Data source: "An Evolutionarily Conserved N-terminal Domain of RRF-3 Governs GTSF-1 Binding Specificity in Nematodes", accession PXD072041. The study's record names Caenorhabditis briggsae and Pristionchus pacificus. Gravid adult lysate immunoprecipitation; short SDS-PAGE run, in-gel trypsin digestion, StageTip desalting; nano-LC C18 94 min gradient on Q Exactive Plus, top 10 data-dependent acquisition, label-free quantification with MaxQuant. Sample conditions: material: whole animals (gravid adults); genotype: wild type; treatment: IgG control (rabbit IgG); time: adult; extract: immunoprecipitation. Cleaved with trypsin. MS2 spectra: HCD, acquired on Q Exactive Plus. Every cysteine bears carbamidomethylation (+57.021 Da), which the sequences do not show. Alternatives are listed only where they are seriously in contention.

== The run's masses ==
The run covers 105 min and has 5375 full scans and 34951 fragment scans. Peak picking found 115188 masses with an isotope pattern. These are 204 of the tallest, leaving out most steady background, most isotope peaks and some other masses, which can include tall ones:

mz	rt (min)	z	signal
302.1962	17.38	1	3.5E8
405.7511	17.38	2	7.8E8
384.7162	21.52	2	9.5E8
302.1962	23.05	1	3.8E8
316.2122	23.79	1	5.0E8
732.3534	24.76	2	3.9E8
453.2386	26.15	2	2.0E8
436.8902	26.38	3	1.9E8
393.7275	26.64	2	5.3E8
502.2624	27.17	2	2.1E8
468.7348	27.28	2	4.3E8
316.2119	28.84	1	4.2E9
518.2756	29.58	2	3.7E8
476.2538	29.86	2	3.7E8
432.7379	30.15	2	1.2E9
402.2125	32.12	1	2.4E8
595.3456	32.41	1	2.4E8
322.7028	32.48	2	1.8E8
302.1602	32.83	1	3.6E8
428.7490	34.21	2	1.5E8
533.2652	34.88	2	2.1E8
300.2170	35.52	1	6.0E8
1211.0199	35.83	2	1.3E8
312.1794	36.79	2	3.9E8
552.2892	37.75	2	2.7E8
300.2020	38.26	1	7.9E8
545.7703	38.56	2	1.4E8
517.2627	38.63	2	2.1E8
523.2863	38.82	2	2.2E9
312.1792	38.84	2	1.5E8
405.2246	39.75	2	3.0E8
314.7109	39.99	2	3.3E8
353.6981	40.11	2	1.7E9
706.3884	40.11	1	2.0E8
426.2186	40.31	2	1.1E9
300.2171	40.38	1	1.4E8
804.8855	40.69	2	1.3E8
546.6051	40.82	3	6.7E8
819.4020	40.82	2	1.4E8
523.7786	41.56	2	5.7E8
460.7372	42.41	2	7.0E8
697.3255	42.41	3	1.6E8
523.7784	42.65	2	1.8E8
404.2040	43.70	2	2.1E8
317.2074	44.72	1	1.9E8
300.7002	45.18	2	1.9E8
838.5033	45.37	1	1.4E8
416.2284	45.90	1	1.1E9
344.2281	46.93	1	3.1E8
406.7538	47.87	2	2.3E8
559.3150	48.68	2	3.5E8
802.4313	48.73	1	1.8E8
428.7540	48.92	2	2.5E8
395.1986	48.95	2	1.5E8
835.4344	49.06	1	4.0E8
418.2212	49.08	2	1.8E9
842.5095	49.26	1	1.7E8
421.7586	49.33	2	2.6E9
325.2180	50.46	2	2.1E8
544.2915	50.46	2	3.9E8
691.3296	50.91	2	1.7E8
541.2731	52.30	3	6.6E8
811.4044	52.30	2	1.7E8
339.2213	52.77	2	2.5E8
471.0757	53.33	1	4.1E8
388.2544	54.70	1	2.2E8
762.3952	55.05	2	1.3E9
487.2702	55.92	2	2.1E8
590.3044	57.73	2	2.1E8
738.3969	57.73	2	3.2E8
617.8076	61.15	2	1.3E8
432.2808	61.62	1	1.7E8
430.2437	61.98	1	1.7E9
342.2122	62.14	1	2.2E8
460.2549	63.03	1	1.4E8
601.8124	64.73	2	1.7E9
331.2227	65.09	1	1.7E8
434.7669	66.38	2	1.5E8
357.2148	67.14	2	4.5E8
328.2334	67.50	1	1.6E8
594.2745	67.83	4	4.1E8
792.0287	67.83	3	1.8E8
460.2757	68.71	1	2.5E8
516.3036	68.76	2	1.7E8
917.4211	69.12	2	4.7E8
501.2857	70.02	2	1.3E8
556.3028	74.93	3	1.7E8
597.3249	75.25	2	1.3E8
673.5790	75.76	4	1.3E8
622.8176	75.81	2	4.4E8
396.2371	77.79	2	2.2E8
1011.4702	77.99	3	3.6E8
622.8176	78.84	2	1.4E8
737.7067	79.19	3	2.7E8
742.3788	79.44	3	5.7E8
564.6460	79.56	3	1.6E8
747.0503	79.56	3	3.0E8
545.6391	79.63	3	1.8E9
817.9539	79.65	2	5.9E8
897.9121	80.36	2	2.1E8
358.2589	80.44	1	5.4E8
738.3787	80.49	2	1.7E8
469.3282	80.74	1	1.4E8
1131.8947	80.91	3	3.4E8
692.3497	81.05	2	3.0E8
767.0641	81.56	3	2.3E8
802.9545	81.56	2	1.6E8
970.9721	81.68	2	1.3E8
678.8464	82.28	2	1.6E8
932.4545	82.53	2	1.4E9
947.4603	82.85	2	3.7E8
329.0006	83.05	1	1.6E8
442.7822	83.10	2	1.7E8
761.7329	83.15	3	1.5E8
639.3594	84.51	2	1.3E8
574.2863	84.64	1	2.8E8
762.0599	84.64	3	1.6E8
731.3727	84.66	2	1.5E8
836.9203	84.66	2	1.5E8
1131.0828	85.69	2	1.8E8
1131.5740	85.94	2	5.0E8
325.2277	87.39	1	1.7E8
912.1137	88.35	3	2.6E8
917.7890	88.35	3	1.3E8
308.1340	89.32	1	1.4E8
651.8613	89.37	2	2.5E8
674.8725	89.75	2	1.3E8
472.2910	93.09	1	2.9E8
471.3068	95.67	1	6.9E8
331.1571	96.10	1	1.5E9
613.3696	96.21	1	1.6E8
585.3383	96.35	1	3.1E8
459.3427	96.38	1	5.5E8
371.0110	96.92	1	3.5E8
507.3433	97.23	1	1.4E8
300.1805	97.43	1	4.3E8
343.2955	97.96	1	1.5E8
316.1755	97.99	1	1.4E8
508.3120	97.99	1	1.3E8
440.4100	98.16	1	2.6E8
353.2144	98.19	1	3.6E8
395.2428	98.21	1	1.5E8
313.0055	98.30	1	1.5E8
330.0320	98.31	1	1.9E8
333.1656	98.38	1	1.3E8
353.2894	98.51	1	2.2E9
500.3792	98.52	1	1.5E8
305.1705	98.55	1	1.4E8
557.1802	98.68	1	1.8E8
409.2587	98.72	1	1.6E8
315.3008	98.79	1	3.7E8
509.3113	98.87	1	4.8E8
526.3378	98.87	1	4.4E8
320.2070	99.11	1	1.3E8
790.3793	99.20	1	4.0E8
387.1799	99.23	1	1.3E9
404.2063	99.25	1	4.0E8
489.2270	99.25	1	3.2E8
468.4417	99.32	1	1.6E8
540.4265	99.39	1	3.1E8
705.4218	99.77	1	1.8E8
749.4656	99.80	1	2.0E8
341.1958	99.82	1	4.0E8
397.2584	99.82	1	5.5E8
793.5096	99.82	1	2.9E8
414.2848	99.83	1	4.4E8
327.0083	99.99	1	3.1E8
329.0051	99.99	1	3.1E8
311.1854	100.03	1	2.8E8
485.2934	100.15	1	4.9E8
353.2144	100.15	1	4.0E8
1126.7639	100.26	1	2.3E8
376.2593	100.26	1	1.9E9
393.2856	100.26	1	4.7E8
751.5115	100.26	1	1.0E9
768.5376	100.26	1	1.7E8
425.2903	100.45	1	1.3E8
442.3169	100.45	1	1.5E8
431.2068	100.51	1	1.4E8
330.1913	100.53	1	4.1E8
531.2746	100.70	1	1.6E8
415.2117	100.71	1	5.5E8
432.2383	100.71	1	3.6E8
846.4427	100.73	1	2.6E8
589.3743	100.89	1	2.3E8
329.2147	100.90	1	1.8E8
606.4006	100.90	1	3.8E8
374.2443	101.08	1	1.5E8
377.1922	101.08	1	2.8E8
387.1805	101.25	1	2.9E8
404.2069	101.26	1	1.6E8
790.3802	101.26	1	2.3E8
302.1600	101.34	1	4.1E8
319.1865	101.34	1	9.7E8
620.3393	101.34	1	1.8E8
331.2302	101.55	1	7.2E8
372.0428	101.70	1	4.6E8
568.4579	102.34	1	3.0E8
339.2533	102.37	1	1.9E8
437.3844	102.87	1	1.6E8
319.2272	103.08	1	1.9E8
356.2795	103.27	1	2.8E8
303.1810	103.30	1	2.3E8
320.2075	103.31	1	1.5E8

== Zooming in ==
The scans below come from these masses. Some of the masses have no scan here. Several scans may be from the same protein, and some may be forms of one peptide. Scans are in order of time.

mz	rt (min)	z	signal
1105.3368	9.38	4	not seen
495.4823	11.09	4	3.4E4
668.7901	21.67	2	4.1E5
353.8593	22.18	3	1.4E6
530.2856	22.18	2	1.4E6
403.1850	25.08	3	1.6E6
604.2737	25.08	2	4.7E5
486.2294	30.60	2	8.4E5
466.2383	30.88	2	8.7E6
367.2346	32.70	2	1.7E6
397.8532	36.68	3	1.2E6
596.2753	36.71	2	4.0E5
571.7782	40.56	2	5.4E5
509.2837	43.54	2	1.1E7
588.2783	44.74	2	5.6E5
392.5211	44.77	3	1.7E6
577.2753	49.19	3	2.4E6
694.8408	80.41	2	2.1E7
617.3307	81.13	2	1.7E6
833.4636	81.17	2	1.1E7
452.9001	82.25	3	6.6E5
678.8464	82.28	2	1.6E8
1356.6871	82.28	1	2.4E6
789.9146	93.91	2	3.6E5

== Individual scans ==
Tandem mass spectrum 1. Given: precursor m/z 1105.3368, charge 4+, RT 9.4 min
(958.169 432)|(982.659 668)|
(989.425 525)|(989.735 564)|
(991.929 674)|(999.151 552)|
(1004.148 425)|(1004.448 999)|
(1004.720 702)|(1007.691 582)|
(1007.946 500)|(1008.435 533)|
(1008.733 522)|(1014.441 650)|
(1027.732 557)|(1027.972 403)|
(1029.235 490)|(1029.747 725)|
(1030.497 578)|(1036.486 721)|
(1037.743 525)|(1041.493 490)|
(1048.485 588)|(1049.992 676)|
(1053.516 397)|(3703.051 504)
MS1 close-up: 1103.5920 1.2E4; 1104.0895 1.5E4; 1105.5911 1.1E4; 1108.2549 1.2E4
Interpretation: unknown

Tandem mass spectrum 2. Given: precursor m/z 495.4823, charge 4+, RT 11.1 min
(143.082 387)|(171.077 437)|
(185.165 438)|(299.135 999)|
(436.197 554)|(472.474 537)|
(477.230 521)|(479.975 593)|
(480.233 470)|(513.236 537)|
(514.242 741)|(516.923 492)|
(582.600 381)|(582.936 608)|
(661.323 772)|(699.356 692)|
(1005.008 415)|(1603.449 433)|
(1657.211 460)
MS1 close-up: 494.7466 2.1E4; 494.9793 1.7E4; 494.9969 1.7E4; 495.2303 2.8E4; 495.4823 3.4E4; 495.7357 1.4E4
Interpretation: none found

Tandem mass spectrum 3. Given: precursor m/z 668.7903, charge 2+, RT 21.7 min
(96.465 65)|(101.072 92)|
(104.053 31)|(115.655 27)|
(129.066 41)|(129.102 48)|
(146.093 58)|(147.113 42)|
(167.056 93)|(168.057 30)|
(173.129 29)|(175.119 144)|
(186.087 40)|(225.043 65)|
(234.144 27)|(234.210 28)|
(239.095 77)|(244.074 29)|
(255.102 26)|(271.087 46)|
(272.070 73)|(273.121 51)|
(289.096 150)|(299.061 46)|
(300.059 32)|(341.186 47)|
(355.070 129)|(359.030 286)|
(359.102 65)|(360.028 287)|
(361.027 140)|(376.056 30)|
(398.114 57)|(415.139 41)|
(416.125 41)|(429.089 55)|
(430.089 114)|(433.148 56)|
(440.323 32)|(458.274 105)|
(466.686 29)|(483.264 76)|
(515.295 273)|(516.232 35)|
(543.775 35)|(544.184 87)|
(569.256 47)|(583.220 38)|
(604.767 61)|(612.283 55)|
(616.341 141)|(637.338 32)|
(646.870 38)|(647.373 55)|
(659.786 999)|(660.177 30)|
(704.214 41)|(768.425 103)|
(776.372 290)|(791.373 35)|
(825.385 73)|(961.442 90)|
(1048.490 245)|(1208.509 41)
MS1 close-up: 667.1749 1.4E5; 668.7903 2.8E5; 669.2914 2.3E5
Interpretation: QCSGQCTGPSVR, 0.99
Protein: Mig-6 (WBGene00097611, A0A2A6CGP6, Pristionchus pacificus)
Fragment ions: 175.12: y1, 458.27: y4, 515.30: y5, 616.34: y6, 776.37: y7, 961.44: y9, 1048.49: y10, 1208.51: y11, 604.77: y11++, 289.10: b2, 433.15: b4, 516.23: y10-NH3++, 271.09: b2-H2O, 272.07: b2-NH3, 359.10: b3-NH3, 415.14: b4-H2O, 416.13: b4-NH3, 544.18: b5-NH3, 704.21: b6-NH3, 101.07: a1, 659.79: precursor-H2O++, 186.09: GQ internal, 273.12: SGQ internal

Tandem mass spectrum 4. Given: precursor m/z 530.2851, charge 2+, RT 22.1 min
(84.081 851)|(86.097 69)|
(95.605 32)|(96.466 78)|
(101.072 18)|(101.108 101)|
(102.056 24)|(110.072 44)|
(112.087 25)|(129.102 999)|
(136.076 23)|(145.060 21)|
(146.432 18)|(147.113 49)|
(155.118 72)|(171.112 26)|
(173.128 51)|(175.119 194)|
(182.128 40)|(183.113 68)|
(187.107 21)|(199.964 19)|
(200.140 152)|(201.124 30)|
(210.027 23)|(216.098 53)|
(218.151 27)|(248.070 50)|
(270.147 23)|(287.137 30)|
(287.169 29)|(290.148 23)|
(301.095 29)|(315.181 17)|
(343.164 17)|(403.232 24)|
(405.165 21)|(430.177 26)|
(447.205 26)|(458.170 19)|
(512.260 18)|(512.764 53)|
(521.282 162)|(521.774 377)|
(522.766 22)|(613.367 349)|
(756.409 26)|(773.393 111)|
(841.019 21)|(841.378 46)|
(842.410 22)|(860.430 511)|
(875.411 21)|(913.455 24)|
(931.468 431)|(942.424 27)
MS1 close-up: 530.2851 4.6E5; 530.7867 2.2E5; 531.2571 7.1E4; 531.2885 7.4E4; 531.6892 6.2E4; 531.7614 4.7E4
Interpretation: KASCPIVER, 0.99
Protein: Rps-5 (WBGene00273205, A0A454XII3, Pristionchus pacificus)
Fragment ions: 175.12: y1, 403.23: y3, 613.37: y5, 773.39: y6, 860.43: y7, 931.47: y8, 200.14: b2, 287.17: b3, 447.21: b4, 756.41: b7, 287.14: y2-NH3, 913.46: y8-H2O, 182.13: b2-H2O, 183.11: b2-NH3, 270.15: b3-NH3, 430.18: b4-NH3, 101.11: a1, 521.28: precursor-H2O++, 521.77: precursor-NH3++, 248.07: SC internal, 84.08: imm K-NH3, 86.10: imm L/I, 102.06: imm E, 112.09: imm R-NH3

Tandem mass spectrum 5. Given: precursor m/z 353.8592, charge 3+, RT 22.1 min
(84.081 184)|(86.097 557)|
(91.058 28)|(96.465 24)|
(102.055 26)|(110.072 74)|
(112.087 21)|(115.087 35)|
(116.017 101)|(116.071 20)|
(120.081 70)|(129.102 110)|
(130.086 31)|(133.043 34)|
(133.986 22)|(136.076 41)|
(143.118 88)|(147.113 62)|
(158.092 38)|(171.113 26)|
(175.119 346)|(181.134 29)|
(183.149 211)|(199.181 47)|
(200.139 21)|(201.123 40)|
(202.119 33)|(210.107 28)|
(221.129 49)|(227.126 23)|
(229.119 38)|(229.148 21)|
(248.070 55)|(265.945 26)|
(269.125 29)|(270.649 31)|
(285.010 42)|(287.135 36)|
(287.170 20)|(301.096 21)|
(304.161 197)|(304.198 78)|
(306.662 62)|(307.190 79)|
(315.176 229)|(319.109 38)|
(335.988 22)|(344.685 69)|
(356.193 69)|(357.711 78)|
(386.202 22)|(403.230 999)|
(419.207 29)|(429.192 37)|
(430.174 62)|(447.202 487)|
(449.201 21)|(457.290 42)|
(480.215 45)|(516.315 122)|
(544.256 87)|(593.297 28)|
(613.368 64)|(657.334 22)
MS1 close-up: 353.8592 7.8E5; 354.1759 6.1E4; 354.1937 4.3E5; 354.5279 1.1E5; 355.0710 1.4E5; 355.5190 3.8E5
Same neutral mass as scan 4, in a different charge state and at about the same time. Shared peaks include scan 4's b2, b3, b4, y1, y3 and y5.
Interpretation: KASCPIVER, 0.99
Protein: Rps-5 (WBGene00273205, A0A454XII3, Pristionchus pacificus)
Fragment ions: 175.12: y1, 304.16: y2, 403.23: y3, 202.12: y3++, 516.32: y4, 613.37: y5, 307.19: y5++, 200.14: b2, 287.17: b3, 447.20: b4, 544.26: b5, 657.33: b6, 158.09: y1-NH3, 287.14: y2-NH3, 386.20: y3-NH3, 429.19: b4-H2O, 430.17: b4-NH3, 419.21: a4, 201.12: VE-CO internal, 229.12: VE internal, 248.07: SC internal, 301.10: ASC-H2O internal, 319.11: ASC internal, 84.08: imm K-NH3, 86.10: imm L/I, 102.06: imm E, 112.09: imm R-NH3, 133.04: imm C(cam)

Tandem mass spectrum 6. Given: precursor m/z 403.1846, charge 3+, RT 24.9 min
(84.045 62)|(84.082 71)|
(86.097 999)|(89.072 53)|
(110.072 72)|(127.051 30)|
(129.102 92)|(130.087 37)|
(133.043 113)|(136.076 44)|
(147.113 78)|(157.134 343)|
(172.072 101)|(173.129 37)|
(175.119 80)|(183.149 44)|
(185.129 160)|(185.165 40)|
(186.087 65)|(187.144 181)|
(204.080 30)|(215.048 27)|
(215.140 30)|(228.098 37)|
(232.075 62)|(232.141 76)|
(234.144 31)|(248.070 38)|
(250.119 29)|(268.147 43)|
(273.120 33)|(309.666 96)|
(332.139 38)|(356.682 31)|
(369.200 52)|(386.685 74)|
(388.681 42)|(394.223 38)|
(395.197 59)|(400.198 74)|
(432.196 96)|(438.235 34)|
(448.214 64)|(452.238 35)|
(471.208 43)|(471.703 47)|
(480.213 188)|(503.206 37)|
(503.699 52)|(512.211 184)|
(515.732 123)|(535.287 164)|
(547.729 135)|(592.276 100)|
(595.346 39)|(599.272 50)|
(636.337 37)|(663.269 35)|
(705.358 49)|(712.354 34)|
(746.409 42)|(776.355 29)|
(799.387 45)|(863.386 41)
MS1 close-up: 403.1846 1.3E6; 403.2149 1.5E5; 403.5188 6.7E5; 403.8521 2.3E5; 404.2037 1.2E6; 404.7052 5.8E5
Interpretation: LACSLM(+15.99)M(+15.99)HGR, 0.99
Protein: Rps-5 (WBGene00273205, A0A454XII3, Pristionchus pacificus)
Fragment ions: 175.12: y1, 232.14: y2, 369.20: y3, 663.27: y5, 332.14: y5++, 776.36: y6, 388.68: y6++, 863.39: y7, 512.21: y8++, 547.73: y9++, 185.13: b2, 432.20: b4, 452.24: y4-CH4SO, 599.27: y5-CH4SO, 712.35: y6-CH4SO, 356.68: y6-CH4SO++, 799.39: y7-CH4SO, 480.21: y8-CH4SO++, 503.21: y8-H2O++, 503.70: y8-NH3++, 515.73: y9-CH4SO++, 157.13: a2, 204.08: AC-CO internal, 232.08: AC internal, 248.07: CS internal, 86.10: imm L/I, 110.07: imm H, 133.04: imm C(cam)

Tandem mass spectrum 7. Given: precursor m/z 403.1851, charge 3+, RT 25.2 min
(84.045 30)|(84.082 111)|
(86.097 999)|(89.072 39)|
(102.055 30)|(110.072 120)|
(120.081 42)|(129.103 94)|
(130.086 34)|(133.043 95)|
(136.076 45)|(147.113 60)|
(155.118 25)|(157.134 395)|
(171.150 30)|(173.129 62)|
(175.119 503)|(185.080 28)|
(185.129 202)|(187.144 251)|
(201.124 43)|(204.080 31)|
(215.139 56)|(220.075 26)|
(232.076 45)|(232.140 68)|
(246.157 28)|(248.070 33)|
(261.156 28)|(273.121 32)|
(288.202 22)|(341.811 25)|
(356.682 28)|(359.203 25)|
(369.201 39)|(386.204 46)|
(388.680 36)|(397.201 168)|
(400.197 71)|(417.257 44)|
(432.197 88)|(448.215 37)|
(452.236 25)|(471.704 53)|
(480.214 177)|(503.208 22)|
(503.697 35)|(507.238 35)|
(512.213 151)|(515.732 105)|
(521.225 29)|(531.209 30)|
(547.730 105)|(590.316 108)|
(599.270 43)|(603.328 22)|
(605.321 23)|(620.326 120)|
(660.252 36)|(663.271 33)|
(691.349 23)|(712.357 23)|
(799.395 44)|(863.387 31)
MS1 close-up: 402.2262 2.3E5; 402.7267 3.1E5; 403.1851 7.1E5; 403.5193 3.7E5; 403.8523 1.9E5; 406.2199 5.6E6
The same precursor as scan 6 and at about the same time. Shared peaks include that scan's y1, y2, y3, y5, y6++, y7, y8++ and y9++.
Interpretation: LACSLM(+15.99)M(+15.99)HGR, 0.99
Protein: Rps-5 (WBGene00273205, A0A454XII3, Pristionchus pacificus)
Fragment ions: 175.12: y1, 232.14: y2, 369.20: y3, 663.27: y5, 388.68: y6++, 863.39: y7, 512.21: y8++, 341.81: y8+++, 547.73: y9++, 185.13: b2, 452.24: y4-CH4SO, 599.27: y5-CH4SO, 712.36: y6-CH4SO, 356.68: y6-CH4SO++, 480.21: y8-CH4SO++, 503.21: y8-H2O++, 503.70: y8-NH3++, 515.73: y9-CH4SO++, 157.13: a2, 173.13: SL-CO internal, 201.12: SL internal, 204.08: AC-CO internal, 220.08: CS-CO internal, 232.08: AC internal, 248.07: CS internal, 86.10: imm L/I, 110.07: imm H, 133.04: imm C(cam)

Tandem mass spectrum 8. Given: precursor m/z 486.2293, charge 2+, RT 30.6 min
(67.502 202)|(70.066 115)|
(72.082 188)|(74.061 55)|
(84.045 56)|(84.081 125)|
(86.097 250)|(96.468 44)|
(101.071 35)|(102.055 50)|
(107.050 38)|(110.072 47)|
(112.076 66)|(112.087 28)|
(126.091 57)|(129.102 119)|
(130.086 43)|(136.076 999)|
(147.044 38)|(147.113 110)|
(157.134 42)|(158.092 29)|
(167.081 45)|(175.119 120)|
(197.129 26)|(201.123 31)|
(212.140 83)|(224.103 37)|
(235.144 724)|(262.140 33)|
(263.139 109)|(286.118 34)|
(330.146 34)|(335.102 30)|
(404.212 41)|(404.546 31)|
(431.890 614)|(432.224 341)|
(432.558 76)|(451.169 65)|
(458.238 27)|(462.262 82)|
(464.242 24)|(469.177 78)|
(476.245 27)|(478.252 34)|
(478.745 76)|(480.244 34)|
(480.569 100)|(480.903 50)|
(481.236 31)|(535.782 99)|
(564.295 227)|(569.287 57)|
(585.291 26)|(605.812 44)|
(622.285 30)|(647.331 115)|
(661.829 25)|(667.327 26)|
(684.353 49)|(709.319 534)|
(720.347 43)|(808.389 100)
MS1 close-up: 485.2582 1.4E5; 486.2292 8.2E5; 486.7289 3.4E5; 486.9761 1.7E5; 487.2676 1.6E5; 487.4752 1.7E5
Interpretation: YVSCSLDK, 0.95
Protein: Mig-6 (WBGene00097611, A0A2A6CGP6, Pristionchus pacificus)
Fragment ions: 147.11: y1, 262.14: y2, 622.29: y5, 709.32: y6, 808.39: y7, 263.14: b2, 129.10: y1-H2O, 130.09: y1-NH3, 235.14: a2, 201.12: SL internal, 335.10: SCS internal, 72.08: imm V, 84.08: imm K-NH3, 86.10: imm L/I, 136.08: imm Y

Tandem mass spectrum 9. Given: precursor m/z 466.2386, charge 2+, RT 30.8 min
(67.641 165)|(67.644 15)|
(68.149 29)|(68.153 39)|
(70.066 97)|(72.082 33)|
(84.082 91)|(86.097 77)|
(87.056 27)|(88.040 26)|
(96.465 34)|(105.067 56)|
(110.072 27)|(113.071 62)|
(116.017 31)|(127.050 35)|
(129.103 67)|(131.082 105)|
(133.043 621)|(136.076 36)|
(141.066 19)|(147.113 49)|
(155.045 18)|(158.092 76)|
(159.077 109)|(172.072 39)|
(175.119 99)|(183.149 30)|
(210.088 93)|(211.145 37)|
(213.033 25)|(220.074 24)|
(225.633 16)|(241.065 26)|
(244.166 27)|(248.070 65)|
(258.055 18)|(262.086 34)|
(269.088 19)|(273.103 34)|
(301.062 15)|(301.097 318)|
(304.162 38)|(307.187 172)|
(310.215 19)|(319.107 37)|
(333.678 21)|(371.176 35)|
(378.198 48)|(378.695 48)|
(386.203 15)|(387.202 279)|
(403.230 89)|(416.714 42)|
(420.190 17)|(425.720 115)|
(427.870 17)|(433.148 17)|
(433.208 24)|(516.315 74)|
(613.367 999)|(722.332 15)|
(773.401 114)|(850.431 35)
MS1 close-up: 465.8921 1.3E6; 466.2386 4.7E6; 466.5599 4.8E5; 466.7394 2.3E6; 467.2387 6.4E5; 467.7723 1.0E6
Relative to scan 4, the neutral mass is about 128.09 Da lighter. Shared peaks include that scan's y1, y3, y5 and y6. Shifted by that mass: that scan's b3 to 159.08 (b2 here), b4 to 319.11 (b3 here).
Interpretation: ASCPIVER, 0.99
Protein: Rps-5 (WBGene00273205, A0A454XII3, Pristionchus pacificus)
Fragment ions: 175.12: y1, 304.16: y2, 403.23: y3, 516.32: y4, 613.37: y5, 307.19: y5++, 773.40: y6, 387.20: y6++, 159.08: b2, 319.11: b3, 158.09: y1-NH3, 386.20: y3-NH3, 378.20: y6-H2O++, 141.07: b2-H2O, 301.10: b3-H2O, 131.08: a2, 183.15: PI-CO internal, 211.15: PI internal, 220.07: SC-CO internal, 248.07: SC internal, 310.22: PIV internal, 371.18: CPI internal, 70.07: imm P, 72.08: imm V, 86.10: imm L/I, 133.04: imm C(cam)

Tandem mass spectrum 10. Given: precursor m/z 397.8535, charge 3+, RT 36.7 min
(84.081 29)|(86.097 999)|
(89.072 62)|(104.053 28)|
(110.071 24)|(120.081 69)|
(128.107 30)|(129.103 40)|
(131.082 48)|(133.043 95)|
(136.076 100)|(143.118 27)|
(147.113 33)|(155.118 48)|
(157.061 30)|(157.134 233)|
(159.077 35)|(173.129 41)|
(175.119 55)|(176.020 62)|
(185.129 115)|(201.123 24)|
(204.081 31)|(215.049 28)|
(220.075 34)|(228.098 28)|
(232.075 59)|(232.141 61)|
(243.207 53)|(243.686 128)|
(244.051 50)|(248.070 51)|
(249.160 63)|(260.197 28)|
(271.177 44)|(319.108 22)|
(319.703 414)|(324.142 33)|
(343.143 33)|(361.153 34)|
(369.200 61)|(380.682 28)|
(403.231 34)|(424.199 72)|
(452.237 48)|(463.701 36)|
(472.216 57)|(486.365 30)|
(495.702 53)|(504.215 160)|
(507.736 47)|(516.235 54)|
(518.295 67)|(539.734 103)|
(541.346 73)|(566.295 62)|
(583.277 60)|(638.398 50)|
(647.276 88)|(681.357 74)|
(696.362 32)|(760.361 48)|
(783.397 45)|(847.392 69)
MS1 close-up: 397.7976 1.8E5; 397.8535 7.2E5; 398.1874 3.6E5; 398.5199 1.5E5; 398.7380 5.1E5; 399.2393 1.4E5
Against scan 6, this peptide measures about 15.99 Da lighter. Recurring here: that scan's b2, y1, y2 and y3. Shifted by that mass, divided by the ion's charge: scan 6's y5 to 647.28, y5++ to 324.14, y6 to 760.36, y6++ to 380.68, y7 to 847.39.
Interpretation: LACSLMM(+15.99)HGR, 0.98
Protein: Rps-5 (WBGene00273205, A0A454XII3, Pristionchus pacificus)
Fragment ions: 175.12: y1, 232.14: y2, 369.20: y3, 516.24: y4, 647.28: y5, 324.14: y5++, 760.36: y6, 380.68: y6++, 847.39: y7, 424.20: y7++, 504.22: y8++, 539.73: y9++, 185.13: b2, 452.24: y4-CH4SO, 583.28: y5-CH4SO, 696.36: y6-CH4SO, 783.40: y7-CH4SO, 472.22: y8-CH4SO++, 495.70: y8-NH3++, 507.74: y9-CH4SO++, 157.13: a2, 173.13: SL-CO internal, 201.12: SL internal, 204.08: AC-CO internal, 220.08: CS-CO internal, 232.08: AC internal, 248.07: CS internal, 319.11: ACS internal, 343.14: CSL-H2O internal, 361.15: CSL internal, 86.10: imm L/I, 104.05: imm M, 110.07: imm H, 133.04: imm C(cam)

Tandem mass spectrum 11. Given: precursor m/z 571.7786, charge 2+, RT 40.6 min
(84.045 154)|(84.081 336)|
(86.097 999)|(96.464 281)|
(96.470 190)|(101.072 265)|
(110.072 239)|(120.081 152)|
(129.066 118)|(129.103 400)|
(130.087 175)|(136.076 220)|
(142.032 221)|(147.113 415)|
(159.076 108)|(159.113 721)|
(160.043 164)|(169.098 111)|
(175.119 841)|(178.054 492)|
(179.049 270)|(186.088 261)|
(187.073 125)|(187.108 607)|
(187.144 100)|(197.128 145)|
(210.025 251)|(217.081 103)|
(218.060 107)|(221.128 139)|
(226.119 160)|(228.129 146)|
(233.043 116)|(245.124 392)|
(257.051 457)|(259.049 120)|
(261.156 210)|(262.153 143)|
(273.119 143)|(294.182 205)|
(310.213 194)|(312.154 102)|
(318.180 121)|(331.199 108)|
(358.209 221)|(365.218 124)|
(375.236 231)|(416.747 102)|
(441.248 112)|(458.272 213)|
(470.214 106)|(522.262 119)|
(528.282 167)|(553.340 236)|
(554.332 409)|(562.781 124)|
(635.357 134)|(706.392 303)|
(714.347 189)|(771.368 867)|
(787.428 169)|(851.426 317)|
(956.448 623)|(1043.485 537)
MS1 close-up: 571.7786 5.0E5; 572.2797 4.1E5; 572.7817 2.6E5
Interpretation: VSGQGGEYAFK, 0.99
Protein: non-specific serine/threonine protein kinase (WBGene00090252, A0A2A6BQ92, Pristionchus pacificus)
Fragment ions: 147.11: y1, 294.18: y2, 365.22: y3, 528.28: y4, 714.35: y6, 771.37: y7, 956.45: y9, 1043.49: y10, 187.11: b2, 129.10: y1-H2O, 130.09: y1-NH3, 470.21: y9-NH3++, 169.10: b2-H2O, 226.12: b3-H2O, 159.11: a2, 273.12: SGQ internal, 84.05: imm E-H2O, 84.08: imm K-NH3, 101.07: imm Q, 120.08: imm F, 136.08: imm Y

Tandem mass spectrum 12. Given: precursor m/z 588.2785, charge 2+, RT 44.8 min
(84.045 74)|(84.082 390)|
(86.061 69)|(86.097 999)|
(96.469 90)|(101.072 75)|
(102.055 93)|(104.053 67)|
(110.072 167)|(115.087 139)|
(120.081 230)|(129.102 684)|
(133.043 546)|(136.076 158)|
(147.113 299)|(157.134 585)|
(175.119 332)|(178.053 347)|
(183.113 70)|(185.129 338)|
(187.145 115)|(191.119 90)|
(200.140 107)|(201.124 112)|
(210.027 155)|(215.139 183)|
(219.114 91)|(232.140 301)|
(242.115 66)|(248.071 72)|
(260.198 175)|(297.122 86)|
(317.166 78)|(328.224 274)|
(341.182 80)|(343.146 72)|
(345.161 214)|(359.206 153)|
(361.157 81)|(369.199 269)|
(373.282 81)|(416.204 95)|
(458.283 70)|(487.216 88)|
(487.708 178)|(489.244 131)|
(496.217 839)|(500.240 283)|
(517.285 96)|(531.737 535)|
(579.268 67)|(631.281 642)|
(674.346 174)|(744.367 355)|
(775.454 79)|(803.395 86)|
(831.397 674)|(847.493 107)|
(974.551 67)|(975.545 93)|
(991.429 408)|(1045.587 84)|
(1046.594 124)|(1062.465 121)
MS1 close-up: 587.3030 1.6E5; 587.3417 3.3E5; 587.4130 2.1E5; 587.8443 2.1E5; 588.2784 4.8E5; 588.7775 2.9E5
Compared with scan 10, this peptide measures about 16.00 Da lighter. The peaks in common include scan 10's b2, y1, y2 and y3. Moved by the same mass, divided by the ion's charge: scan 10's y4 to 500.24, y5 to 631.28, y6 to 744.37, y7 to 831.40, y7++ to 416.20.
Interpretation: LACSLMMHGR, 0.99
Protein: Rps-5 (WBGene00273205, A0A454XII3, Pristionchus pacificus)
Fragment ions: 175.12: y1, 232.14: y2, 369.20: y3, 500.24: y4, 631.28: y5, 744.37: y6, 831.40: y7, 416.20: y7++, 991.43: y8, 496.22: y8++, 1062.47: y9, 531.74: y9++, 185.13: b2, 345.16: b3, 487.22: y8-H2O++, 487.71: y8-NH3++, 157.13: a2, 317.17: a3, 579.27: precursor-H2O++, 183.11: SL-H2O internal, 201.12: SL internal, 248.07: CS internal, 343.15: CSL-H2O internal, 361.16: CSL internal, 86.10: imm L/I, 104.05: imm M, 110.07: imm H, 133.04: imm C(cam)

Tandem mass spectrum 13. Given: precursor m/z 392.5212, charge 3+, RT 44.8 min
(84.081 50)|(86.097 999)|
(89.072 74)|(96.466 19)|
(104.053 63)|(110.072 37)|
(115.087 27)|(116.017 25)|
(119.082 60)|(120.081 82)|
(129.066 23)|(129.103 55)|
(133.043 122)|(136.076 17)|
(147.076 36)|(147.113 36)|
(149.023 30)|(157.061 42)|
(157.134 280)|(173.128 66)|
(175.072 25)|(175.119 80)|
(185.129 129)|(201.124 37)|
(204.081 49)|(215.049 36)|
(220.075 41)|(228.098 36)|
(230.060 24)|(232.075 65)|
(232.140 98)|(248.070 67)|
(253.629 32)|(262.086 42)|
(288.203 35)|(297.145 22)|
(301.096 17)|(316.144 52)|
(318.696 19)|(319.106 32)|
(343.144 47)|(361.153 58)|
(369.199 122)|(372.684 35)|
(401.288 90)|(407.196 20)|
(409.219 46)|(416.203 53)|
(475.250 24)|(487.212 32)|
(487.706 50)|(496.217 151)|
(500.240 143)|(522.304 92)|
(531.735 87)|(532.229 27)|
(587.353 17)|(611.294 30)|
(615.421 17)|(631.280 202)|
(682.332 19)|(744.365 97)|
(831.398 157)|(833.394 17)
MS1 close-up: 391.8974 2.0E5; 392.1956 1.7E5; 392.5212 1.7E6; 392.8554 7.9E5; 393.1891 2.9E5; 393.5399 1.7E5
Same neutral mass as scan 12, at another charge and at about the same time. Shared peaks include scan 12's y3, y4, y5, y6, y7, y7++, y8++ and y9++.
Interpretation: LACSLMMHGR, 0.99
Protein: Rps-5 (WBGene00273205, A0A454XII3, Pristionchus pacificus)
Fragment ions: 175.12: y1, 232.14: y2, 369.20: y3, 500.24: y4, 631.28: y5, 316.14: y5++, 744.37: y6, 372.68: y6++, 831.40: y7, 416.20: y7++, 496.22: y8++, 531.74: y9++, 185.13: b2, 407.20: y7-H2O++, 487.21: y8-H2O++, 487.71: y8-NH3++, 157.13: a2, 173.13: SL-CO internal, 201.12: SL internal, 204.08: AC-CO internal, 220.08: CS-CO internal, 230.06: CS-H2O internal, 232.08: AC internal, 248.07: CS internal, 301.10: ACS-H2O internal, 319.11: ACS internal, 343.14: CSL-H2O internal, 361.15: CSL internal, 86.10: imm L/I, 104.05: imm M, 110.07: imm H, 133.04: imm C(cam)

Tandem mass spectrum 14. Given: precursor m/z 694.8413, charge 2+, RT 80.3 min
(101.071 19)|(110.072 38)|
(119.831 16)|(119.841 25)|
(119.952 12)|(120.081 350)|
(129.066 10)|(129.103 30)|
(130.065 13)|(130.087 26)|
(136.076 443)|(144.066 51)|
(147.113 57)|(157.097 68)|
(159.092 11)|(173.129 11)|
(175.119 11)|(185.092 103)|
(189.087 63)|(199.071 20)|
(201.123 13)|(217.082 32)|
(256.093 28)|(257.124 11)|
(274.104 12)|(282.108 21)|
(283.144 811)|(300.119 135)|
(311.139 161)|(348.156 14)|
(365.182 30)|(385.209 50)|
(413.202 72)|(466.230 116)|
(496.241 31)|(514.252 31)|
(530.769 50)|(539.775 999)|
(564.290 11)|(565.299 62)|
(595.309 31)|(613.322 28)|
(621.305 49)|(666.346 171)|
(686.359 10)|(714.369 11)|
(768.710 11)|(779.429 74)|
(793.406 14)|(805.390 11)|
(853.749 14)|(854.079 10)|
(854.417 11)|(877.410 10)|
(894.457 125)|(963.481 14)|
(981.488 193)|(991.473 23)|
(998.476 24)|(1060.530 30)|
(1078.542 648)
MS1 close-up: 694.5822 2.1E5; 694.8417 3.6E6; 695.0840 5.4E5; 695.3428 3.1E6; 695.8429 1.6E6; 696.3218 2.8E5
Interpretation: FYPSDITVTW(+31.99)K, 0.90
Fragment ions: 147.11: y1, 365.18: y2, 466.23: y3, 565.30: y4, 666.35: y5, 779.43: y6, 894.46: y7, 981.49: y8, 1078.54: y9, 539.78: y9++, 621.31: y10++, 311.14: b2, 129.10: y1-H2O, 130.09: y1-NH3, 348.16: y2-NH3, 963.48: y8-H2O, 1060.53: y9-H2O, 530.77: y9-H2O++, 283.14: a2, 157.10: PS-CO internal, 173.13: TV-CO internal, 185.09: PS internal, 201.12: TV internal, 282.11: PSD-H2O internal, 300.12: PSD internal, 413.20: PSDI internal, 514.25: PSDIT internal, 613.32: PSDITV internal, 120.08: imm F, 136.08: imm Y, 159.09: imm W

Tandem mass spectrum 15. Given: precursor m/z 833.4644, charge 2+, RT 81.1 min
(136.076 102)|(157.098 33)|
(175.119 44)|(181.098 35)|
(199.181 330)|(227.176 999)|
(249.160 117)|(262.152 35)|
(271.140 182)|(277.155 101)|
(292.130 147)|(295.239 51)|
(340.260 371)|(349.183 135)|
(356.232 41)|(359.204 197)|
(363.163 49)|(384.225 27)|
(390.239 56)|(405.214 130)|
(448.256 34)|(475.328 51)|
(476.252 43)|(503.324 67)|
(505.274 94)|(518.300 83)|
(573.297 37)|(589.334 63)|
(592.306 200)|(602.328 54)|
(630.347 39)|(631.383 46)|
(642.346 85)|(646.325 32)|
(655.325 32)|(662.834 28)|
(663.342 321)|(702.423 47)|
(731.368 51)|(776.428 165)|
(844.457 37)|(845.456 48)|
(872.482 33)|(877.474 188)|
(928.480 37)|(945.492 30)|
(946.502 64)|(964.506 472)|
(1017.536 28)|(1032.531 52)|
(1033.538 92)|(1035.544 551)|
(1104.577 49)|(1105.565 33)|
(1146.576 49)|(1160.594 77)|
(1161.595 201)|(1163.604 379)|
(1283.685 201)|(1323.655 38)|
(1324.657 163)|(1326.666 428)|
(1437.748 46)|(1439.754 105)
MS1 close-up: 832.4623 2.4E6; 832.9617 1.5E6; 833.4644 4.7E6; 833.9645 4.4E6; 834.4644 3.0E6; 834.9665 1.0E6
Interpretation: unassigned

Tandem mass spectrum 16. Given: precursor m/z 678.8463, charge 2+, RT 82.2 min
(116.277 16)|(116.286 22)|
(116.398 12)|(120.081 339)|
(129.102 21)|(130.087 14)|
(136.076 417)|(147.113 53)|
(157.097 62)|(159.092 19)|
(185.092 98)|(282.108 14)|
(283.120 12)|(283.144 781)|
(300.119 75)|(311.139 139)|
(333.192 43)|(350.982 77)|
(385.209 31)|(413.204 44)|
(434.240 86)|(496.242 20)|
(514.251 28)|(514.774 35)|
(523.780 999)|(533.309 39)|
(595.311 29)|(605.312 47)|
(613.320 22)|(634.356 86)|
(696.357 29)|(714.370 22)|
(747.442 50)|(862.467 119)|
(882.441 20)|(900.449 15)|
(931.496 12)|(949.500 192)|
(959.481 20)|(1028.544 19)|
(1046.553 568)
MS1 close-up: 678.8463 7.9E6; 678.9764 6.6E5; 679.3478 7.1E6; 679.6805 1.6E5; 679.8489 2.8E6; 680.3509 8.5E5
Against scan 14, the neutral mass is about 31.99 Da lighter. The peaks in common include that scan's b2 and y1. Shifted by that mass: that scan's y2 to 333.19, y3 to 434.24, y4 to 533.31, y5 to 634.36, y6 to 747.44.
Interpretation: FYPSDITVTWK, 0.99
Fragment ions: 147.11: y1, 333.19: y2, 434.24: y3, 533.31: y4, 634.36: y5, 747.44: y6, 862.47: y7, 949.50: y8, 1046.55: y9, 523.78: y9++, 605.31: y10++, 311.14: b2, 129.10: y1-H2O, 130.09: y1-NH3, 931.50: y8-H2O, 1028.54: y9-H2O, 514.77: y9-H2O++, 283.14: a2, 157.10: PS-CO internal, 185.09: PS internal, 282.11: PSD-H2O internal, 300.12: PSD internal, 413.20: PSDI internal, 514.25: PSDIT internal, 613.32: PSDITV internal, 120.08: imm F, 136.08: imm Y, 159.09: imm W

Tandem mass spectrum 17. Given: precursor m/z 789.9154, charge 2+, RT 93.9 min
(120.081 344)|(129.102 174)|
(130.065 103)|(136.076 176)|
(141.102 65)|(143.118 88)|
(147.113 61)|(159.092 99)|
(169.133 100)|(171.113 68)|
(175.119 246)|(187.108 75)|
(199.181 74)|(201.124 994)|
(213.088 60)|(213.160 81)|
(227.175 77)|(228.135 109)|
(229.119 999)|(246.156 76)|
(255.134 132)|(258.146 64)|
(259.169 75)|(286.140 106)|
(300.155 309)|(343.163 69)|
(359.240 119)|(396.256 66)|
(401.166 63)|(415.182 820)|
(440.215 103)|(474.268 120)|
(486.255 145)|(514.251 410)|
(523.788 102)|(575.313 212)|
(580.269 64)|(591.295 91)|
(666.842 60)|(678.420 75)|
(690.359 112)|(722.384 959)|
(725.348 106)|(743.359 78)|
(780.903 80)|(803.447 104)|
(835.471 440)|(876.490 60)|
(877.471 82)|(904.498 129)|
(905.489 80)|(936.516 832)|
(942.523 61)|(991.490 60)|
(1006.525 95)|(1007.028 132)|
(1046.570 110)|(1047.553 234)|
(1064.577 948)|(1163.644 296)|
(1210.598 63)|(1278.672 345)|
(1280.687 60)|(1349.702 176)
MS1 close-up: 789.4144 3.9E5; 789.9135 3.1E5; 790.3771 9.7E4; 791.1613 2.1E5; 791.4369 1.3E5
Interpretation: DIADVQTIFTDLAR at M+1, 0.99
Protein: Syx-7 (WBGene00281849, A0A2A6BGQ1, Pristionchus pacificus)
Fragment ions: 175.12: y1, 246.16: y2, 359.24: y3, 474.27: y4, 575.31: y5, 722.38: y6, 835.47: y7, 936.52: y8, 1064.58: y9, 1163.64: y10, 1278.67: y11, 1349.70: y12, 229.12: b2, 300.16: b3, 415.18: b4, 514.25: b5, 743.36: b7, 1046.57: y9-H2O, 1047.55: y9-NH3, 523.79: y9-H2O++, 666.84: y12-NH3++, 725.35: b7-H2O, 201.12: a2, 486.26: a5, 780.90: precursor-NH3++, 228.14: VQ internal, 286.14: ADV internal, 343.16: DVQ internal, 120.08: imm F

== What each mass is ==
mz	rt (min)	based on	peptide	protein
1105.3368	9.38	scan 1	not assigned	-
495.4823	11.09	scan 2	not assigned	-
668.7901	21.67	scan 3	QCSGQCTGPSVR	Mig-6 (A0A2A6CGP6)
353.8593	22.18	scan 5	KASCPIVER	Rps-5 (A0A454XII3)
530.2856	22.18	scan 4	KASCPIVER	Rps-5 (A0A454XII3)
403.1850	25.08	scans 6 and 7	LACSLM(+15.99)M(+15.99)HGR	Rps-5 (A0A454XII3)
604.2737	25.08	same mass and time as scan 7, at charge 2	LACSLM(+15.99)M(+15.99)HGR	Rps-5 (A0A454XII3)
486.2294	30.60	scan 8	YVSCSLDK	Mig-6 (A0A2A6CGP6)
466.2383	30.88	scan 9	ASCPIVER	Rps-5 (A0A454XII3)
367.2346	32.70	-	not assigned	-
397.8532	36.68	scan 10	LACSLMM(+15.99)HGR	Rps-5 (A0A454XII3)
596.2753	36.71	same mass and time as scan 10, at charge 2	LACSLMM(+15.99)HGR	Rps-5 (A0A454XII3)
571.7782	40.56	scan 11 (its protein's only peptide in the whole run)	VSGQGGEYAFK	non-specific serine/threonine protein kinase (A0A2A6BQ92) (rests on one peptide)
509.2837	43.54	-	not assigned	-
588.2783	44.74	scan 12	LACSLMMHGR	Rps-5 (A0A454XII3)
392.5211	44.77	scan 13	LACSLMMHGR	Rps-5 (A0A454XII3)
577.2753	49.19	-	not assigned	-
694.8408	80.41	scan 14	FYPSDITVTW(+31.99)K	-
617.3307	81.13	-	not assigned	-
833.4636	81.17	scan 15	not assigned	-
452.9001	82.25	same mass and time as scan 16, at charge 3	FYPSDITVTWK	-
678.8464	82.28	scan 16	FYPSDITVTWK	-
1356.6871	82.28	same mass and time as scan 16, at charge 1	FYPSDITVTWK	-
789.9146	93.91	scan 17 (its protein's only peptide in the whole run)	DIADVQTIFTDLAR at M+1	Syx-7 (A0A2A6BGQ1) (rests on one peptide)

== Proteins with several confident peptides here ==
- Scans 3 and 8: 2 peptides of Mig-6 (WBGene00097611, A0A2A6CGP6, Pristionchus pacificus). These scans cover residues 130-149 of its 2183 residues.
- Scans 4, 5, 6, 7, 9, 10, 12 and 13: 3 peptides of Rps-5 (WBGene00273205, A0A454XII3, Pristionchus pacificus). These scans cover residues 75-93 of its 216 residues.